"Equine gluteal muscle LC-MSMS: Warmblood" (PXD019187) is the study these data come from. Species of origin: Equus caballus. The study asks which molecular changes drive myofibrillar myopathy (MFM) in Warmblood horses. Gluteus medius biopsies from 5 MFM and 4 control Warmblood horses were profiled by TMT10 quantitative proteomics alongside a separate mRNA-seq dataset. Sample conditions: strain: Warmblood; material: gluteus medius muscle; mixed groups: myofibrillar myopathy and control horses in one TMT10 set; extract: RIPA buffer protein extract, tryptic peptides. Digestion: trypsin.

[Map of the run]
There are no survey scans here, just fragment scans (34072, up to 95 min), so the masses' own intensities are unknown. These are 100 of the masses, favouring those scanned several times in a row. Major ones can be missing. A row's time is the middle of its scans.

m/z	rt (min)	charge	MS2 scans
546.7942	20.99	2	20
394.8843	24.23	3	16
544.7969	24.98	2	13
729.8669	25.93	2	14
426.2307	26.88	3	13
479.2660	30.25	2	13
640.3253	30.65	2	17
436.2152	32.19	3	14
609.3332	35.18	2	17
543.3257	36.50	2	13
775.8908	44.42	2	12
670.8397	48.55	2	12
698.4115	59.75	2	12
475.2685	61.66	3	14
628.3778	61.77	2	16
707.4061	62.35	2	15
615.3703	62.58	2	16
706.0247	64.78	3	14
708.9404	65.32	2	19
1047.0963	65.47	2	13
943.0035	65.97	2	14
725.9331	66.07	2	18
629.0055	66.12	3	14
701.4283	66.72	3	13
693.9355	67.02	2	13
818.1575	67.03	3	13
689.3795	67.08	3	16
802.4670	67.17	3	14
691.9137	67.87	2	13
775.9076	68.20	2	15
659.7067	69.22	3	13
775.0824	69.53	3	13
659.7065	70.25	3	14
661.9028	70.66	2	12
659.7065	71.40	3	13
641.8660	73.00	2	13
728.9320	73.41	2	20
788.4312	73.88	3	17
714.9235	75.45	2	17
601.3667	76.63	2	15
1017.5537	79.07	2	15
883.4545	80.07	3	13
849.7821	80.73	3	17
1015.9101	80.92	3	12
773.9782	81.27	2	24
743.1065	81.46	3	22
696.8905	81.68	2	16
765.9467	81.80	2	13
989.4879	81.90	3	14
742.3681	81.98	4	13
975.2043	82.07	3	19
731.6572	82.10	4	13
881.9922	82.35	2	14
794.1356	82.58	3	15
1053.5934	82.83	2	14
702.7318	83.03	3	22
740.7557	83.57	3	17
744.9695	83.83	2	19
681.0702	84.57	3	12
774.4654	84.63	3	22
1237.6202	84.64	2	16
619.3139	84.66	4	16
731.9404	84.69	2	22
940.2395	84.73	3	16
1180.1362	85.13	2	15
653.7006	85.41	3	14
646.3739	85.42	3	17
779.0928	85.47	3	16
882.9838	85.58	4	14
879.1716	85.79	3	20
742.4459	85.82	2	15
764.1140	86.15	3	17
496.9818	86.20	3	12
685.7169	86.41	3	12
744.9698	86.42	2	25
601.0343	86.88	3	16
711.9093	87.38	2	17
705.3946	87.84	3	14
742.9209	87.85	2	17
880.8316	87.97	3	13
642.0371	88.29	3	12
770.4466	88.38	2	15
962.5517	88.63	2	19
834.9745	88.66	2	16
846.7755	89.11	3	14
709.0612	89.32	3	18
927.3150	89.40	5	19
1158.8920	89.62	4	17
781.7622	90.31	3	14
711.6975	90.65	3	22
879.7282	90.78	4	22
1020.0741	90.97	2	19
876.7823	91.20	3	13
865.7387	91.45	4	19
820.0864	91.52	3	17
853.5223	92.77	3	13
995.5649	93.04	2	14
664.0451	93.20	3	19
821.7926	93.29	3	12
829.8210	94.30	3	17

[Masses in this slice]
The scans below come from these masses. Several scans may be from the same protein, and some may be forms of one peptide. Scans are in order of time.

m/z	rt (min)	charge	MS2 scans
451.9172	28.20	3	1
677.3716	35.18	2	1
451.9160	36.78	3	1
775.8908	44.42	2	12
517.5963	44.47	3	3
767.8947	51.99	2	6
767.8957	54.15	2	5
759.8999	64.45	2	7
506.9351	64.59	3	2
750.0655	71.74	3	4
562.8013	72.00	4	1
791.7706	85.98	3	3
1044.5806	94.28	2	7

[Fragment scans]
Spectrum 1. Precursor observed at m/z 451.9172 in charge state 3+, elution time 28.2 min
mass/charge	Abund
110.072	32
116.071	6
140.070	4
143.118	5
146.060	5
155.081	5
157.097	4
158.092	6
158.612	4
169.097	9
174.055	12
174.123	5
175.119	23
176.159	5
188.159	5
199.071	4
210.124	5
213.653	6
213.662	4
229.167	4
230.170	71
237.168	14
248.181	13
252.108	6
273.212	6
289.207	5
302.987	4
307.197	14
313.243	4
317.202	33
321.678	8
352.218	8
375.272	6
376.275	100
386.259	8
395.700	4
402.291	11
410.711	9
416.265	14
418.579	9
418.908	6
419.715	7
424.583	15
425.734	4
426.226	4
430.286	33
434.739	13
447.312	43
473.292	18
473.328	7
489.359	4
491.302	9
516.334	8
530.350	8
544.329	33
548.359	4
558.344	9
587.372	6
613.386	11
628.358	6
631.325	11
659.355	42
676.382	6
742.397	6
ID: (+229.16)-SLNDM(+15.99)TAK(+229.16)
Confidence in the match: 0.99
Protein: ATP synthase peripheral stalk subunit OSCP, mitochondrial (ATP5PO, A0A9L0SXV8)
Matched peaks:
* 376.275 = y1
* 447.312 = y2
* 548.359 = y3
* 317.202 = b1
* 430.286 = b2
* 544.329 = b3
* 659.355 = b4
* 530.350 = y3-H2O
* 742.397 = b5-CH4SO
* 289.207 = a1
* 402.291 = a2
* 516.334 = a3
* 230.170 = whole tag

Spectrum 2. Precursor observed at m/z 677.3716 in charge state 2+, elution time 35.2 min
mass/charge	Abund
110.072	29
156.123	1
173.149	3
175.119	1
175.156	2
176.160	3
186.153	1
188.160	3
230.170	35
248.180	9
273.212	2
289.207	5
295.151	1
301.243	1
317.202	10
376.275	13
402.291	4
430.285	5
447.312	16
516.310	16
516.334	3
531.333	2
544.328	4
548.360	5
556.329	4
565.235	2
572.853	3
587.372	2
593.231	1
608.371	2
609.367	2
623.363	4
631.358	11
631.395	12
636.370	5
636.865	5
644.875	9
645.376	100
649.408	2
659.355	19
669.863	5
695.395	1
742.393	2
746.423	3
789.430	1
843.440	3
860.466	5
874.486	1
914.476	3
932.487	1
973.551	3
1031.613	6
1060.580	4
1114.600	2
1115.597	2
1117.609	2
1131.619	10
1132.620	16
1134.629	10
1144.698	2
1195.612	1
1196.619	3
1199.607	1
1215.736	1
The same neutral mass as scan 1, at another charge, but 7 min later. Recurring here: that scan's b1, b2, b3, b4, y1, y2 and y3.
ID: (+229.16)-SLNDM(+15.99)TAK(+229.16)
Confidence in the match: 0.99
Protein: ATP synthase peripheral stalk subunit OSCP, mitochondrial (ATP5PO, A0A9L0SXV8)
Matched peaks:
* 376.275 = y1
* 447.312 = y2
* 548.360 = y3
* 695.395 = y4
* 317.202 = b1
* 430.285 = b2
* 544.328 = b3
* 659.355 = b4
* 531.333 = y3-NH3
* 631.395 = y4-CH4SO
* 746.423 = y5-CH4SO
* 860.466 = y6-CH4SO
* 973.551 = y7-CH4SO
* 742.393 = b5-CH4SO
* 843.440 = b6-CH4SO
* 914.476 = b7-CH4SO
* 289.207 = a1
* 402.291 = a2
* 516.334 = a3
* 631.358 = a4
* 645.376 = prec-CH4SO^2
* 230.170 = whole tag

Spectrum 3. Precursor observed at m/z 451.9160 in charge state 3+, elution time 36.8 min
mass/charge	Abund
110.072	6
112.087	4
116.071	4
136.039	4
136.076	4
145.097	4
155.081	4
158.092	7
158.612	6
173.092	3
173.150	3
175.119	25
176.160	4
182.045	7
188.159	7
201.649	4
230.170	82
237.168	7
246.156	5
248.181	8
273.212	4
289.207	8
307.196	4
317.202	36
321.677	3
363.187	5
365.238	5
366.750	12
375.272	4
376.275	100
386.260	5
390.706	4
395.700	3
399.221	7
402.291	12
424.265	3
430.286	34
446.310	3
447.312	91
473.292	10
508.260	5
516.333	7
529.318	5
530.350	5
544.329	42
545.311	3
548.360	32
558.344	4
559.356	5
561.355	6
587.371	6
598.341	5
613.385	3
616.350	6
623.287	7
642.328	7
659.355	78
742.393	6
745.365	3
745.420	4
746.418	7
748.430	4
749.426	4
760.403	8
The same neutral mass as scan 2, in a different charge state, but 2 min later. The peaks in common include scan 2's b1, b2, b3, b4, y1, y2 and y3.
ID: (+229.16)-SLNDM(+15.99)TAK(+229.16)
Confidence in the match: 0.99
Protein: ATP synthase peripheral stalk subunit OSCP, mitochondrial (ATP5PO, A0A9L0SXV8)
Matched peaks:
* 376.275 = y1
* 447.312 = y2
* 548.360 = y3
* 317.202 = b1
* 430.286 = b2
* 544.329 = b3
* 659.355 = b4
* 530.350 = y3-H2O
* 642.328 = b4-NH3
* 742.393 = b5-CH4SO
* 289.207 = a1
* 402.291 = a2
* 516.333 = a3
* 145.097 = int TA-CO
* 155.081 = int TA-H2O
* 173.092 = int TA
* 230.170 = whole tag

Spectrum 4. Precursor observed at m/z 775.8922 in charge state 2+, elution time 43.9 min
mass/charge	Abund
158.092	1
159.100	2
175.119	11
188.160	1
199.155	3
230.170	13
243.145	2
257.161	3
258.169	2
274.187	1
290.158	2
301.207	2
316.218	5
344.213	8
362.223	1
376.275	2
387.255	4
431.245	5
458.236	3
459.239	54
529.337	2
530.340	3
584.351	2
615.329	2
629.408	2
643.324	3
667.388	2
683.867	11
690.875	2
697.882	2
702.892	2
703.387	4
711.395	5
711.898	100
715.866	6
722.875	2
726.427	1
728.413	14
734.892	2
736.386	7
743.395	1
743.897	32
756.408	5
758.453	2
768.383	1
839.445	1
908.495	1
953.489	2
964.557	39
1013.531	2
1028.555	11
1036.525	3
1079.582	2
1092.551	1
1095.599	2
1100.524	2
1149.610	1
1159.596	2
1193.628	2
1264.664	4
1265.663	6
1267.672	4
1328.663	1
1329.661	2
ID: (+229.16)-NDPSIM(+15.99)GGM(+15.99)IVR
Confidence in the match: 0.99
Protein: ATP synthase peripheral stalk subunit OSCP, mitochondrial (ATP5PO, A0A9L0SXV8)
Matched peaks:
* 175.119 = y1
* 274.187 = y2
* 1092.551 = y10
* 344.213 = b1
* 459.239 = b2
* 643.324 = b4
* 756.408 = b5
* 158.092 = y1-NH3
* 257.161 = y2-NH3
* 584.351 = y6-CH4SO
* 1028.555 = y10-CH4SO
* 839.445 = b6-CH4SO
* 953.489 = b8-CH4SO
* 1100.524 = b9-CH4SO
* 316.218 = a1
* 431.245 = a2
* 615.329 = a4
* 728.413 = a5
* 743.897 = prec-CH4SO^2
* 230.170 = whole tag

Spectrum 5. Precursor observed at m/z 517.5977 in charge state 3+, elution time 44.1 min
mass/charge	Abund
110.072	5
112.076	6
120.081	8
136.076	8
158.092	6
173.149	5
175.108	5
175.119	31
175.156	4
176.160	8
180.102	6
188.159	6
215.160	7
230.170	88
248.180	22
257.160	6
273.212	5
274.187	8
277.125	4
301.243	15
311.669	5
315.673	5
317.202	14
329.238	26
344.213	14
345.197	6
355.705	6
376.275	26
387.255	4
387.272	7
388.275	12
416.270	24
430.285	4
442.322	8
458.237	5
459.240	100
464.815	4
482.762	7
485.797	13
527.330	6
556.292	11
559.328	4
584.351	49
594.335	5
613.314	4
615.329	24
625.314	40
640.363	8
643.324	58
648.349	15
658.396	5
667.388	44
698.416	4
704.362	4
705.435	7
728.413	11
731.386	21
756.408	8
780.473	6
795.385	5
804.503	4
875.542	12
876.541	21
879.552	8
The same neutral mass as scan 4, at another charge and at about the same time. The peaks in common include that scan's b1, b2, b4, b5, y1 and y2.
ID: (+229.16)-NDPSIM(+15.99)GGM(+15.99)IVR
Confidence in the match: 0.99
Protein: ATP synthase peripheral stalk subunit OSCP, mitochondrial (ATP5PO, A0A9L0SXV8)
Matched peaks:
* 175.119 = y1
* 274.187 = y2
* 387.272 = y3
* 648.349 = y6
* 795.385 = y7
* 344.213 = b1
* 459.240 = b2
* 556.292 = b3
* 643.324 = b4
* 756.408 = b5
* 158.092 = y1-NH3
* 257.160 = y2-NH3
* 527.330 = y5-CH4SO
* 584.351 = y6-CH4SO
* 731.386 = y7-CH4SO
* 625.314 = b4-H2O
* 615.329 = a4
* 728.413 = a5
* 230.170 = whole tag

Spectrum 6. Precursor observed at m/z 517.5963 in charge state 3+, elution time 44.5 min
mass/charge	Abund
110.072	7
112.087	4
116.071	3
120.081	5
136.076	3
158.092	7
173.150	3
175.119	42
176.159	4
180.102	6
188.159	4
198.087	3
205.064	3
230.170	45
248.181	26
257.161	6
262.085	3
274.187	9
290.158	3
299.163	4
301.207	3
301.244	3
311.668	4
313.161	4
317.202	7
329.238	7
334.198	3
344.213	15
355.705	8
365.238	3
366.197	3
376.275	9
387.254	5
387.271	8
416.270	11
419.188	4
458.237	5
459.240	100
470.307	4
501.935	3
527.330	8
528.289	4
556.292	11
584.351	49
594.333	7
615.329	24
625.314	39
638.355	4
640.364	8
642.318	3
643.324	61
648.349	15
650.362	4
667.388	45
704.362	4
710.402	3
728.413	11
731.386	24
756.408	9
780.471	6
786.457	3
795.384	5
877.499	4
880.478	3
The same neutral mass as scan 4, at another charge. The peaks in common include that scan's b1, b2, b4, b5, y1 and y2.
ID: (+229.16)-NDPSIM(+15.99)GGM(+15.99)IVR
Confidence in the match: 0.99
Protein: ATP synthase peripheral stalk subunit OSCP, mitochondrial (ATP5PO, A0A9L0SXV8)
Matched peaks:
* 175.119 = y1
* 274.187 = y2
* 387.271 = y3
* 648.349 = y6
* 795.384 = y7
* 344.213 = b1
* 459.240 = b2
* 556.292 = b3
* 643.324 = b4
* 756.408 = b5
* 158.092 = y1-NH3
* 257.161 = y2-NH3
* 470.307 = y4-CH4SO
* 527.330 = y5-CH4SO
* 584.351 = y6-CH4SO
* 731.386 = y7-CH4SO
* 625.314 = b4-H2O
* 615.329 = a4
* 728.413 = a5
* 205.064 = int M(+15.99)G
* 262.085 = int M(+15.99)GG
* 112.087 = Imm-R-NH3
* 230.170 = whole tag

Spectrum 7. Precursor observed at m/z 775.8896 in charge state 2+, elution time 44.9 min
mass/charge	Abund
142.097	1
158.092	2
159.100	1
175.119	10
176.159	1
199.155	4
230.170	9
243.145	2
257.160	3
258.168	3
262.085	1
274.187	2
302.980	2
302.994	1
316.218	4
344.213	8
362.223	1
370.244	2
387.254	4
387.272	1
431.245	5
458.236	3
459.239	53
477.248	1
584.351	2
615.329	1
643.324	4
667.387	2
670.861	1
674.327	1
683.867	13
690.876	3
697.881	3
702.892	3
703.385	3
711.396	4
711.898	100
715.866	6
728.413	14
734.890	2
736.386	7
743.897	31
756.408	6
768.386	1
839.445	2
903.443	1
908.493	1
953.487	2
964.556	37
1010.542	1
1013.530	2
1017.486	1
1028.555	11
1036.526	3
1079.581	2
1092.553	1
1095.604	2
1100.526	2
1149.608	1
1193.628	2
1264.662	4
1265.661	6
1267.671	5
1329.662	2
The same neutral mass as scan 6, in a different charge state and at about the same time. The peaks in common include that scan's b1, b2, b4, b5, y1, y2 and y3.
ID: (+229.16)-NDPSIM(+15.99)GGM(+15.99)IVR
Confidence in the match: 0.99
Protein: ATP synthase peripheral stalk subunit OSCP, mitochondrial (ATP5PO, A0A9L0SXV8)
Matched peaks:
* 175.119 = y1
* 274.187 = y2
* 387.272 = y3
* 1092.553 = y10
* 344.213 = b1
* 459.239 = b2
* 643.324 = b4
* 756.408 = b5
* 903.443 = b6
* 1017.486 = b8
* 158.092 = y1-NH3
* 257.160 = y2-NH3
* 370.244 = y3-NH3
* 584.351 = y6-CH4SO
* 1028.555 = y10-CH4SO
* 839.445 = b6-CH4SO
* 953.487 = b8-CH4SO
* 1100.526 = b9-CH4SO
* 316.218 = a1
* 431.245 = a2
* 615.329 = a4
* 728.413 = a5
* 743.897 = prec-CH4SO^2
* 262.085 = int M(+15.99)GG
* 230.170 = whole tag

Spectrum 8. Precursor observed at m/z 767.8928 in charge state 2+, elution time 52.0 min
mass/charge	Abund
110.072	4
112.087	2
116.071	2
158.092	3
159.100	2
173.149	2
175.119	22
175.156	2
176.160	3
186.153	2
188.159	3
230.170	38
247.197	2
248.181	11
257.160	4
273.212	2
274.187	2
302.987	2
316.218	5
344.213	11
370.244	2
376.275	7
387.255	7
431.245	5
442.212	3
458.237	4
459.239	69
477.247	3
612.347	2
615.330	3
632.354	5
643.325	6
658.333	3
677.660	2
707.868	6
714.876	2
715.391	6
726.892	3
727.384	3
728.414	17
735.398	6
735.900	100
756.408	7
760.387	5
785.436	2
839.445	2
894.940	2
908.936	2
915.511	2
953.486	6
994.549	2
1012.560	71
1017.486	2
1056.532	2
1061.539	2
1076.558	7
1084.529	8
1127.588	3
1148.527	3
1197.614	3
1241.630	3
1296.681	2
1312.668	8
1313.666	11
Relative to scan 7, this peptide measures about 15.99 Da lighter. The peaks in common include scan 7's b1, b2, b4, b5, b8, y1 and y2. Moved by the same mass: scan 7's y10 to 1076.558.
ID: (+229.16)-NDPSIM(+15.99)GGMIVR
Confidence in the match: 0.99
Protein: ATP synthase peripheral stalk subunit OSCP, mitochondrial (ATP5PO, A0A9L0SXV8)
Matched peaks:
* 175.119 = y1
* 274.187 = y2
* 632.354 = y6
* 1076.558 = y10
* 344.213 = b1
* 459.239 = b2
* 643.325 = b4
* 756.408 = b5
* 1017.486 = b8
* 1148.527 = b9
* 158.092 = y1-NH3
* 257.160 = y2-NH3
* 370.244 = y3-NH3
* 615.330 = y6-NH3
* 715.391 = y7-CH4SO
* 915.511 = y9-CH4SO
* 1012.560 = y10-CH4SO
* 1127.588 = y11-CH4SO
* 442.212 = b2-NH3
* 839.445 = b6-CH4SO
* 953.486 = b8-CH4SO
* 1084.529 = b9-CH4SO
* 1197.614 = b10-CH4SO
* 1296.681 = b11-CH4SO
* 316.218 = a1
* 431.245 = a2
* 728.414 = a5
* 735.900 = prec-CH4SO^2
* 112.087 = Imm-R-NH3
* 230.170 = whole tag

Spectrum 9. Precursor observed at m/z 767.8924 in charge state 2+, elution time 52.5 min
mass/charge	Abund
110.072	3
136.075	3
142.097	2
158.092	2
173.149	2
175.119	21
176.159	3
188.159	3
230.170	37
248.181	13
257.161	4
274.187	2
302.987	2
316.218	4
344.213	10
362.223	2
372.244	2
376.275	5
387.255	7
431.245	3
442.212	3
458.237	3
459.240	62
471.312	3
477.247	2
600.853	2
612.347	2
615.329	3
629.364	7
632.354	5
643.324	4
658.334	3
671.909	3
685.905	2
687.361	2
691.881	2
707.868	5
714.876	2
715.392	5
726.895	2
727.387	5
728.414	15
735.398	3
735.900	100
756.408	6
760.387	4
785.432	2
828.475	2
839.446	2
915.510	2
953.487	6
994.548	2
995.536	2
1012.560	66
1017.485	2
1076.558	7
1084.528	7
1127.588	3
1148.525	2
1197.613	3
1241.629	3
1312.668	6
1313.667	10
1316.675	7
Same precursor as scan 8 and at about the same time. Recurring here: scan 8's b4, b5, b8, b9, y1, y2, y6 and y10.
ID: (+229.16)-NDPSIM(+15.99)GGMIVR
Confidence in the match: 0.99
Protein: ATP synthase peripheral stalk subunit OSCP, mitochondrial (ATP5PO, A0A9L0SXV8)
Matched peaks:
* 175.119 = y1
* 274.187 = y2
* 632.354 = y6
* 1076.558 = y10
* 344.213 = b1
* 459.240 = b2
* 643.324 = b4
* 756.408 = b5
* 1017.485 = b8
* 1148.525 = b9
* 158.092 = y1-NH3
* 257.161 = y2-NH3
* 615.329 = y6-NH3
* 715.392 = y7-CH4SO
* 828.475 = y8-CH4SO
* 915.510 = y9-CH4SO
* 1012.560 = y10-CH4SO
* 1127.588 = y11-CH4SO
* 442.212 = b2-NH3
* 839.446 = b6-CH4SO
* 953.487 = b8-CH4SO
* 1084.528 = b9-CH4SO
* 1197.613 = b10-CH4SO
* 316.218 = a1
* 431.245 = a2
* 728.414 = a5
* 735.900 = prec-CH4SO^2
* 230.170 = whole tag

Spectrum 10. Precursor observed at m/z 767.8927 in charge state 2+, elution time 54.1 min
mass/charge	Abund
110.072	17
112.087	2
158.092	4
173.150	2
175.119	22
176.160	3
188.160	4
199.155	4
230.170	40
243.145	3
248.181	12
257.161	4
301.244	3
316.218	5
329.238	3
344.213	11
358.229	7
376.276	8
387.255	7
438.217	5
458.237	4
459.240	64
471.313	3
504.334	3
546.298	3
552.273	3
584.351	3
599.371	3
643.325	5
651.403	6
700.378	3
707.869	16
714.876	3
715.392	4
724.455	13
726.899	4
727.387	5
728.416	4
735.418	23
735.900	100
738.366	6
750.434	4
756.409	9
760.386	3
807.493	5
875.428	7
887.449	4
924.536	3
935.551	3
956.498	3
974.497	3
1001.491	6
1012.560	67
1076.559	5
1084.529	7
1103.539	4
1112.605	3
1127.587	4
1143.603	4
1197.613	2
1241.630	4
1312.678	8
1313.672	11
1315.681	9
The same precursor as scan 8, but 2 min later. A modification may sit on another residue here, which would move the fragments between the two sites. The peaks in common include that scan's b1, b2, b4, b5, y1 and y10.
ID: (+229.16)-NDPSIMGGM(+15.99)IVR
Confidence in the match: 0.98
Protein: ATP synthase peripheral stalk subunit OSCP, mitochondrial (ATP5PO, A0A9L0SXV8)
Matched peaks:
* 175.119 = y1
* 1076.559 = y10
* 344.213 = b1
* 459.240 = b2
* 643.325 = b4
* 756.409 = b5
* 887.449 = b6
* 1001.491 = b8
* 158.092 = y1-NH3
* 257.161 = y2-NH3
* 584.351 = y6-CH4SO
* 715.392 = y7-CH4SO
* 1012.560 = y10-CH4SO
* 1127.587 = y11-CH4SO
* 1084.529 = b9-CH4SO
* 1197.613 = b10-CH4SO
* 316.218 = a1
* 728.416 = a5
* 735.900 = prec-CH4SO^2
* 112.087 = Imm-R-NH3
* 230.170 = whole tag

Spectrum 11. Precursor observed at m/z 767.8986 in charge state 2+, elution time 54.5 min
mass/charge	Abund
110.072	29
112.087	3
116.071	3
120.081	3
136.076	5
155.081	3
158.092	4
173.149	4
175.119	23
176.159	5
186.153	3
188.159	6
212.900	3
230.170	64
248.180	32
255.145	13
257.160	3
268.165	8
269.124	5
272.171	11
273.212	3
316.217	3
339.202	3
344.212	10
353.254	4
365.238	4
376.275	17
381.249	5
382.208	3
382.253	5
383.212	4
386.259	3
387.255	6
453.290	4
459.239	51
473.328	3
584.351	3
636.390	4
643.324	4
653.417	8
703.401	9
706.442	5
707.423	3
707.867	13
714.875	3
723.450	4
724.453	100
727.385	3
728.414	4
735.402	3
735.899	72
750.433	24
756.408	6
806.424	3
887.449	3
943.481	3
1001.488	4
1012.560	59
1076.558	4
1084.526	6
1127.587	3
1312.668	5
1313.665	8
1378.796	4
Same precursor as scan 8, but 2 min later. A modification may sit on another residue here, which would move the fragments between the two sites. Recurring here: scan 8's b1, b2, b4, b5, y1 and y10.
ID: (+229.16)-NDPSIMGGM(+15.99)IVR
Confidence in the match: 0.98
Protein: ATP synthase peripheral stalk subunit OSCP, mitochondrial (ATP5PO, A0A9L0SXV8)
Matched peaks:
* 175.119 = y1
* 1076.558 = y10
* 344.212 = b1
* 459.239 = b2
* 643.324 = b4
* 756.408 = b5
* 887.449 = b6
* 1001.488 = b8
* 158.092 = y1-NH3
* 257.160 = y2-NH3
* 584.351 = y6-CH4SO
* 1012.560 = y10-CH4SO
* 1127.587 = y11-CH4SO
* 1084.526 = b9-CH4SO
* 316.217 = a1
* 728.414 = a5
* 735.899 = prec-CH4SO^2
* 112.087 = Imm-R-NH3
* 230.170 = whole tag

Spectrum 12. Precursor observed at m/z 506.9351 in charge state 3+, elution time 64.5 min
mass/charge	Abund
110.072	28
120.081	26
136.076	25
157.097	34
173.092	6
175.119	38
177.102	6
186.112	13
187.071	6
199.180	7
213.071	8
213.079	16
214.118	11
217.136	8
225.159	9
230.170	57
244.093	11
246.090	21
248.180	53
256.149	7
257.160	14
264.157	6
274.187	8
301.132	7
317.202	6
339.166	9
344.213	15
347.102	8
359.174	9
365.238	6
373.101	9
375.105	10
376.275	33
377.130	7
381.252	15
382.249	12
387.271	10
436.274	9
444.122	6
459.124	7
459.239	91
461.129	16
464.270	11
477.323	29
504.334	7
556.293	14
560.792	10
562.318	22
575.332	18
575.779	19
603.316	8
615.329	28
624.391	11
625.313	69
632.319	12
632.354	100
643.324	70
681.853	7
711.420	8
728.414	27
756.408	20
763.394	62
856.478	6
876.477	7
Compared with scan 9, this peptide measures about 15.99 Da lighter. The peaks in common include that scan's b1, b2, b4, b5, y1, y2 and y6.
ID: (+229.16)-NDPSIMGGMIVR
Confidence in the match: 0.99
Protein: ATP synthase peripheral stalk subunit OSCP, mitochondrial (ATP5PO, A0A9L0SXV8)
Matched peaks:
* 175.119 = y1
* 274.187 = y2
* 387.271 = y3
* 575.332 = y5
* 632.354 = y6
* 763.394 = y7
* 876.477 = y8
* 344.213 = b1
* 459.239 = b2
* 556.293 = b3
* 643.324 = b4
* 756.408 = b5
* 257.160 = y2-NH3
* 615.329 = y6-NH3
* 625.313 = b4-H2O
* 728.414 = a5
* 246.090 = int MGG
* 359.174 = int IMGG
* 377.130 = int MGGM
* 230.170 = whole tag

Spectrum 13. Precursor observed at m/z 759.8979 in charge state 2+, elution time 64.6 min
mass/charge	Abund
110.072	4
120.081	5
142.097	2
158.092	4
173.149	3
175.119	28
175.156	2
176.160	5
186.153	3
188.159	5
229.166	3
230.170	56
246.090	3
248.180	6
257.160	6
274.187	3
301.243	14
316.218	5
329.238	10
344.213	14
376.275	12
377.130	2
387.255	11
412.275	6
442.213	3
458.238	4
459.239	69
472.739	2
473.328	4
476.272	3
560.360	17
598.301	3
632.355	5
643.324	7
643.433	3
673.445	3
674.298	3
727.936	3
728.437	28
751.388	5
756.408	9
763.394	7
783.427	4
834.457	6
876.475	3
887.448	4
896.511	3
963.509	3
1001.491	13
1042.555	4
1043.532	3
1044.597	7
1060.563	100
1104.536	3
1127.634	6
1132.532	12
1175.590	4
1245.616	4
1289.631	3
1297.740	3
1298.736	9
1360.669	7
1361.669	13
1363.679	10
The same neutral mass as scan 12, in a different charge state and at about the same time. The peaks in common include that scan's b2, b4, b5, y1, y2, y6, y7 and y8.
ID: (+229.16)-NDPSIMGGMIVR
Confidence in the match: 0.99
Protein: ATP synthase peripheral stalk subunit OSCP, mitochondrial (ATP5PO, A0A9L0SXV8)
Matched peaks:
* 175.119 = y1
* 274.187 = y2
* 632.355 = y6
* 763.394 = y7
* 876.475 = y8
* 963.509 = y9
* 1060.563 = y10
* 1175.590 = y11
* 344.213 = b1
* 459.239 = b2
* 643.324 = b4
* 756.408 = b5
* 887.448 = b6
* 1001.491 = b8
* 1132.532 = b9
* 1245.616 = b10
* 158.092 = y1-NH3
* 257.160 = y2-NH3
* 1042.555 = y10-H2O
* 1043.532 = y10-NH3
* 442.213 = b2-NH3
* 316.218 = a1
* 1104.536 = a9
* 751.388 = prec-NH3^2
* 246.090 = int MGG
* 377.130 = int MGGM
* 230.170 = whole tag

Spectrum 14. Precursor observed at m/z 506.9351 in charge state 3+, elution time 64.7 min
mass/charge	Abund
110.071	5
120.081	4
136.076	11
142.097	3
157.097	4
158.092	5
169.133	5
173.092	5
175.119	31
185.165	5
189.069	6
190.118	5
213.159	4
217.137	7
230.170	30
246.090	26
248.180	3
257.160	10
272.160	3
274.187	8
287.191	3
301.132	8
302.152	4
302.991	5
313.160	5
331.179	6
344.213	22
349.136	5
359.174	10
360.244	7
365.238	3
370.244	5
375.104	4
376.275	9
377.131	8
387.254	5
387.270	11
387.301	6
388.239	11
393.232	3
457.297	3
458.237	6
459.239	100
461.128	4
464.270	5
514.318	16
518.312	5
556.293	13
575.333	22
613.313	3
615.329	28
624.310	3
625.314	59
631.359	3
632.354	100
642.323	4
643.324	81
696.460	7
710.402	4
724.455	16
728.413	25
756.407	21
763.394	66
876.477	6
Same precursor as scan 12 and at about the same time. The peaks in common include that scan's b5, y1, y2, y3, y5, y6, y7 and y8.
ID: (+229.16)-NDPSIMGGMIVR
Confidence in the match: 0.99
Protein: ATP synthase peripheral stalk subunit OSCP, mitochondrial (ATP5PO, A0A9L0SXV8)
Matched peaks:
* 175.119 = y1
* 274.187 = y2
* 387.270 = y3
* 518.312 = y4
* 575.333 = y5
* 632.354 = y6
* 763.394 = y7
* 876.477 = y8
* 344.213 = b1
* 459.239 = b2
* 556.293 = b3
* 643.324 = b4
* 756.407 = b5
* 158.092 = y1-NH3
* 257.160 = y2-NH3
* 370.244 = y3-NH3
* 615.329 = y6-NH3
* 625.314 = b4-H2O
* 728.413 = a5
* 185.165 = int IV-CO
* 189.069 = int MG
* 213.159 = int IV
* 246.090 = int MGG
* 302.152 = int IMG
* 359.174 = int IMGG
* 377.131 = int MGGM
* 230.170 = whole tag

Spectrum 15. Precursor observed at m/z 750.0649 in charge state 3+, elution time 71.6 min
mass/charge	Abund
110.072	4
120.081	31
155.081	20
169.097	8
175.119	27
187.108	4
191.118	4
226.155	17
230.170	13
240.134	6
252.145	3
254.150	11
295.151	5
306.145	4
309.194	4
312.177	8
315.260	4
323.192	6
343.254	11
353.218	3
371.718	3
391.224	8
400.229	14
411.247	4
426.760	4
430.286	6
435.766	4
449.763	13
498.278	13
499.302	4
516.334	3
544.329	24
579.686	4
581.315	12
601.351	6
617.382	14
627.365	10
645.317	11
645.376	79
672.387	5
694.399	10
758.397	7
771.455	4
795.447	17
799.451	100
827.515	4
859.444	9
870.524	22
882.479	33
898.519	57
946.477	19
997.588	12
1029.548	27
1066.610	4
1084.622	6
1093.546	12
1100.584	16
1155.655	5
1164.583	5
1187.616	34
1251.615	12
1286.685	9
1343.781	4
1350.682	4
ID: (+229.16)-LSNTPGVVSAFSTIM(+15.99)SVHR
Confidence in the match: 0.99
Protein: ATP synthase peripheral stalk subunit OSCP, mitochondrial (ATP5PO, A0A9L0SXV8)
Matched peaks:
* 175.119 = y1
* 312.177 = y2
* 411.247 = y3
* 498.278 = y4
* 645.317 = y5
* 758.397 = y6
* 859.444 = y7
* 946.477 = y8
* 1093.546 = y9
* 1164.583 = y10
* 1251.615 = y11
* 1350.682 = y12
* 343.254 = b1
* 430.286 = b2
* 544.329 = b3
* 645.376 = b4
* 799.451 = b6
* 898.519 = b7
* 997.588 = b8
* 1084.622 = b9
* 1155.655 = b10
* 295.151 = y2-NH3
* 581.315 = y5-CH4SO
* 694.399 = y6-CH4SO
* 795.447 = y7-CH4SO
* 882.479 = y8-CH4SO
* 1029.548 = y9-CH4SO
* 1100.584 = y10-CH4SO
* 1187.616 = y11-CH4SO
* 1286.685 = y12-CH4SO
* 627.365 = b4-H2O
* 1066.610 = b9-H2O
* 315.260 = a1
* 516.334 = a3
* 617.382 = a4
* 771.455 = a6
* 870.524 = a7
* 155.081 = int PG
* 169.097 = int VS-H2O
* 187.108 = int VS
* 254.150 = int PGV
* 306.145 = int SAF
* 353.218 = int PGVV
* 110.072 = Imm-H
* 120.081 = Imm-F
* 230.170 = whole tag

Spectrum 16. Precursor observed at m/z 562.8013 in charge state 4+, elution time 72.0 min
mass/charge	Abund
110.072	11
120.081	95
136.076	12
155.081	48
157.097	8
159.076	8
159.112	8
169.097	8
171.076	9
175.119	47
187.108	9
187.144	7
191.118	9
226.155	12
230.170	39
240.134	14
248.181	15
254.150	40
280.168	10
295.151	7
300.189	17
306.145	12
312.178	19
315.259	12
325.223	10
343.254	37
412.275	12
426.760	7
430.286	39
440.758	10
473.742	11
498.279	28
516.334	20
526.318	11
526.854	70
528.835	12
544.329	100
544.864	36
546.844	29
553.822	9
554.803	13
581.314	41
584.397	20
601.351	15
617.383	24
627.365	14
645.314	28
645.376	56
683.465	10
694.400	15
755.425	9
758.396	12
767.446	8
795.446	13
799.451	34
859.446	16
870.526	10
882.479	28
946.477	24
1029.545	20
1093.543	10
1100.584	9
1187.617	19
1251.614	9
The same neutral mass as scan 15, at another charge and at about the same time. The peaks in common include that scan's y2, y4, y5, y6, y7, y8, y9 and y11.
ID: (+229.16)-LSNTPGVVSAFSTIM(+15.99)SVHR
Confidence in the match: 0.99
Protein: ATP synthase peripheral stalk subunit OSCP, mitochondrial (ATP5PO, A0A9L0SXV8)
Matched peaks:
* 175.119 = y1
* 312.178 = y2
* 498.279 = y4
* 645.314 = y5
* 758.396 = y6
* 859.446 = y7
* 946.477 = y8
* 473.742 = y8^2
* 1093.543 = y9
* 1251.614 = y11
* 343.254 = b1
* 430.286 = b2
* 544.329 = b3
* 645.376 = b4
* 799.451 = b6
* 295.151 = y2-NH3
* 581.314 = y5-CH4SO
* 694.400 = y6-CH4SO
* 795.446 = y7-CH4SO
* 882.479 = y8-CH4SO
* 1029.545 = y9-CH4SO
* 1100.584 = y10-CH4SO
* 1187.617 = y11-CH4SO
* 412.275 = b2-H2O
* 526.318 = b3-H2O
* 627.365 = b4-H2O
* 315.259 = a1
* 516.334 = a3
* 617.383 = a4
* 155.081 = int PG
* 157.097 = int GV
* 159.076 = int SA
* 159.112 = int VS-CO
* 169.097 = int VS-H2O
* 187.108 = int VS
* 254.150 = int PGV
* 306.145 = int SAF
* 110.072 = Imm-H
* 120.081 = Imm-F
* 230.170 = whole tag

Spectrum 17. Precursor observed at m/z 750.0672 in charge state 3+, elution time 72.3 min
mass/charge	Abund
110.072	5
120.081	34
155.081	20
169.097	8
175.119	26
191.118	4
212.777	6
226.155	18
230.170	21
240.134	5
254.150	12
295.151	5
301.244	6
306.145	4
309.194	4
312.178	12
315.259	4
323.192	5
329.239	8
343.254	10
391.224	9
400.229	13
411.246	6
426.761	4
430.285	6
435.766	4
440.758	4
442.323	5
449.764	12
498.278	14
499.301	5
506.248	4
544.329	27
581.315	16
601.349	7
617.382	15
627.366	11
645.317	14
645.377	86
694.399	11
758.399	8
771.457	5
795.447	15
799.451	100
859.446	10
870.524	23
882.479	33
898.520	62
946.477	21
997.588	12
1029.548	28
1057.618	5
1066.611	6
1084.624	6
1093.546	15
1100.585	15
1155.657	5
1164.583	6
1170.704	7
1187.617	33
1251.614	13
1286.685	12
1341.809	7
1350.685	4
Same neutral mass as scan 16, in a different charge state and at about the same time. Shared peaks include that scan's y2, y4, y5, y6, y7, y8, y9 and y11.
ID: (+229.16)-LSNTPGVVSAFSTIM(+15.99)SVHR
Confidence in the match: 0.99
Protein: ATP synthase peripheral stalk subunit OSCP, mitochondrial (ATP5PO, A0A9L0SXV8)
Matched peaks:
* 175.119 = y1
* 312.178 = y2
* 411.246 = y3
* 498.278 = y4
* 645.317 = y5
* 758.399 = y6
* 859.446 = y7
* 946.477 = y8
* 1093.546 = y9
* 1164.583 = y10
* 1251.614 = y11
* 1350.685 = y12
* 343.254 = b1
* 430.285 = b2
* 544.329 = b3
* 645.377 = b4
* 799.451 = b6
* 898.520 = b7
* 997.588 = b8
* 1084.624 = b9
* 1155.657 = b10
* 295.151 = y2-NH3
* 581.315 = y5-CH4SO
* 694.399 = y6-CH4SO
* 795.447 = y7-CH4SO
* 882.479 = y8-CH4SO
* 1029.548 = y9-CH4SO
* 1100.585 = y10-CH4SO
* 1187.617 = y11-CH4SO
* 1286.685 = y12-CH4SO
* 627.366 = b4-H2O
* 1066.611 = b9-H2O
* 315.259 = a1
* 617.382 = a4
* 771.457 = a6
* 870.524 = a7
* 155.081 = int PG
* 254.150 = int PGV
* 306.145 = int SAF
* 110.072 = Imm-H
* 120.081 = Imm-F
* 230.170 = whole tag

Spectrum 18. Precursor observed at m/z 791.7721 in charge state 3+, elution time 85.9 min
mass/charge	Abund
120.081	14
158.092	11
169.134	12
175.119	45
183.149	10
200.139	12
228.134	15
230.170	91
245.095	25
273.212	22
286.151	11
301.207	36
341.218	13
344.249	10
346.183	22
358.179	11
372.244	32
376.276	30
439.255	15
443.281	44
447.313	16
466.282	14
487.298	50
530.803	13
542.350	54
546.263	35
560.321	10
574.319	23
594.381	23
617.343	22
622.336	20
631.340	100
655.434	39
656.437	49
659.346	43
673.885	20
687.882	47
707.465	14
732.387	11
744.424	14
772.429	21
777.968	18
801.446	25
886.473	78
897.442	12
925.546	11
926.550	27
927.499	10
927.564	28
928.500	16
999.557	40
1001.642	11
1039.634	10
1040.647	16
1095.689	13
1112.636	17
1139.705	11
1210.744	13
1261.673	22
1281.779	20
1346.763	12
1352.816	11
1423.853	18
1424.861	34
ID: (+229.16)-ERFSPLTSNLINLLAENGR
Confidence in the match: 0.99
Protein: ATP synthase peripheral stalk subunit OSCP, mitochondrial (ATP5PO, A0A9L0SXV8)
Matched peaks:
* 175.119 = y1
* 346.183 = y3
* 546.263 = y5
* 659.346 = y6
* 772.429 = y7
* 886.473 = y8
* 999.557 = y9
* 1112.636 = y10
* 530.803 = b7^2
* 574.319 = b8^2
* 1261.673 = b9
* 631.340 = b9^2
* 687.882 = b10^2
* 744.424 = b11^2
* 801.446 = b12^2
* 158.092 = y1-NH3
* 732.387 = b4-NH3
* 622.336 = b9-H2O^2
* 341.218 = int NLI
* 120.081 = Imm-F
* 230.170 = whole tag
Probably mixed in: (+229.16)-AAAVLPILDLAQR/2 at m/z 790.48, with b2 372.244, b3 443.281, y4 487.298, b4 542.350, b5 655.434, y8 925.546

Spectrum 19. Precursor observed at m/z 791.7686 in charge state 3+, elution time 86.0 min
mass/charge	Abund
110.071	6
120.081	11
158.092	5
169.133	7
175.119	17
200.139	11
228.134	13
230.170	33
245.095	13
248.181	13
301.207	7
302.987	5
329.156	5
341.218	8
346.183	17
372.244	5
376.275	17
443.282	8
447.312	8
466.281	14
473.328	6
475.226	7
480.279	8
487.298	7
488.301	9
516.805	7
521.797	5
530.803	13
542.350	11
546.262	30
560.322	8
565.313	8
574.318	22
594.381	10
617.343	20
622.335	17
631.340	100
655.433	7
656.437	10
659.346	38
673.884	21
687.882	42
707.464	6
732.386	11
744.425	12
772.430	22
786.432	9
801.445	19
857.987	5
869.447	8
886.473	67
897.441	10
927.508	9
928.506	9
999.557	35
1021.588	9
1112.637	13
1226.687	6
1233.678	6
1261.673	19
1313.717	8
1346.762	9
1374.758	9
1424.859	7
The same precursor as scan 18 and at about the same time. The peaks in common include scan 18's y1, y3, y5, y6, y7, y8, y9 and y10.
ID: (+229.16)-ERFSPLTSNLINLLAENGR
Confidence in the match: 0.99
Protein: ATP synthase peripheral stalk subunit OSCP, mitochondrial (ATP5PO, A0A9L0SXV8)
Matched peaks:
* 175.119 = y1
* 346.183 = y3
* 475.226 = y4
* 546.262 = y5
* 659.346 = y6
* 772.430 = y7
* 886.473 = y8
* 999.557 = y9
* 1112.637 = y10
* 1226.687 = y11
* 1313.717 = y12
* 480.279 = b6^2
* 530.803 = b7^2
* 574.318 = b8^2
* 1261.673 = b9
* 631.340 = b9^2
* 1374.758 = b10
* 687.882 = b10^2
* 744.425 = b11^2
* 801.445 = b12^2
* 857.987 = b13^2
* 158.092 = y1-NH3
* 329.156 = y3-NH3
* 869.447 = y8-NH3
* 732.386 = b4-NH3
* 521.797 = b7-H2O^2
* 565.313 = b8-H2O^2
* 622.335 = b9-H2O^2
* 1233.678 = a9
* 1346.762 = a10
* 200.139 = int NL-CO
* 228.134 = int NL
* 341.218 = int NLI
* 120.081 = Imm-F
* 230.170 = whole tag
Probably mixed in: (+229.16)-AQLQEAGLAPVPM(+15.99)IIFAK(+229.16)/3 at m/z 791.13, with y1 376.275, y2 447.312, b3 542.350, y3 594.381, y4 707.464, b7 927.508

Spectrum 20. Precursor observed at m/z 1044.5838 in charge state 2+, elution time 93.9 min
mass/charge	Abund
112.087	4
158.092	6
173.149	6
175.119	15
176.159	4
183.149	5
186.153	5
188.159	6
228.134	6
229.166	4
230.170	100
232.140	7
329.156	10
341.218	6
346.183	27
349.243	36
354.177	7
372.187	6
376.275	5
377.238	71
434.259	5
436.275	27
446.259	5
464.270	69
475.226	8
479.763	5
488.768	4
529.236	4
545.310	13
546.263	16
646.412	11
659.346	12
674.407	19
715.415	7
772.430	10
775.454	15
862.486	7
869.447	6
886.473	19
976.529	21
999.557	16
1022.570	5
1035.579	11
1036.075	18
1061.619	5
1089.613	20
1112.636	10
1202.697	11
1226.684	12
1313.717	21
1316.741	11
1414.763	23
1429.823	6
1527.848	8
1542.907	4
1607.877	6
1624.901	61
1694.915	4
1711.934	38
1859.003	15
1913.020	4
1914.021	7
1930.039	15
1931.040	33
Compared with scan 19, this peptide measures about 285.13 Da lighter. The peaks in common include scan 19's y5, y6, y7, y8, y9, y10, y11 and y12. Shifted by that mass: scan 19's b9 to 976.529 (b7 here), b10 to 1089.613 (b8 here).
ID: (+229.16)-FSPLTSNLINLLAENGR
Confidence in the match: 0.99
Protein: ATP synthase peripheral stalk subunit OSCP, mitochondrial (ATP5PO, A0A9L0SXV8)
Matched peaks:
* 175.119 = y1
* 232.140 = y2
* 346.183 = y3
* 475.226 = y4
* 546.263 = y5
* 659.346 = y6
* 772.430 = y7
* 886.473 = y8
* 999.557 = y9
* 1112.636 = y10
* 1226.684 = y11
* 1313.717 = y12
* 1414.763 = y13
* 1527.848 = y14
* 1624.901 = y15
* 1711.934 = y16
* 377.238 = b1
* 464.270 = b2
* 674.407 = b4
* 775.454 = b5
* 862.486 = b6
* 976.529 = b7
* 1089.613 = b8
* 1202.697 = b9
* 1316.741 = b10
* 1429.823 = b11
* 1542.907 = b12
* 158.092 = y1-NH3
* 329.156 = y3-NH3
* 529.236 = y5-NH3
* 869.447 = y8-NH3
* 1607.877 = y15-NH3
* 1694.915 = y16-NH3
* 446.259 = b2-H2O
* 349.243 = a1
* 436.275 = a2
* 646.412 = a4
* 1061.619 = a8
* 1035.579 = prec-H2O^2
* 1036.075 = prec-NH3^2
* 228.134 = int NL
* 341.218 = int NLI
* 112.087 = Imm-R-NH3
* 230.170 = whole tag

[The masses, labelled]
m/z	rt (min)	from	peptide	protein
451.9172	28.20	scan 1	(+229.16)-SLNDM(+15.99)TAK(+229.16)	ATP5PO
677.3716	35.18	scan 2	(+229.16)-SLNDM(+15.99)TAK(+229.16)	ATP5PO
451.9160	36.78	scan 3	(+229.16)-SLNDM(+15.99)TAK(+229.16)	ATP5PO
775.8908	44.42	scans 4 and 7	(+229.16)-NDPSIM(+15.99)GGM(+15.99)IVR	ATP5PO
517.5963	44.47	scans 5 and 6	(+229.16)-NDPSIM(+15.99)GGM(+15.99)IVR	ATP5PO
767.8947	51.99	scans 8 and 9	(+229.16)-NDPSIM(+15.99)GGMIVR	ATP5PO
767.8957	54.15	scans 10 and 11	(+229.16)-NDPSIMGGM(+15.99)IVR	ATP5PO
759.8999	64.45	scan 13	(+229.16)-NDPSIMGGMIVR	ATP5PO
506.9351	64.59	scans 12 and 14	(+229.16)-NDPSIMGGMIVR	ATP5PO
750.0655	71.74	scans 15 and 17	(+229.16)-LSNTPGVVSAFSTIM(+15.99)SVHR	ATP5PO
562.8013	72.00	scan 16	(+229.16)-LSNTPGVVSAFSTIM(+15.99)SVHR	ATP5PO
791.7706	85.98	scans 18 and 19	(+229.16)-ERFSPLTSNLINLLAENGR	ATP5PO
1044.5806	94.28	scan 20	(+229.16)-FSPLTSNLINLLAENGR	ATP5PO

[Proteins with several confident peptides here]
- Scans 1, 2, 3, 4, 5, 6, 7, 8, 9, 10, 11, 12, 13, 14, 15, 16, 17, 18, 19 and 20: 5 peptides of ATP synthase peripheral stalk subunit OSCP, mitochondrial (ATP5PO, A0A9L0SXV8). These scans cover residues 105-150 and 191-202 of its 227 residues.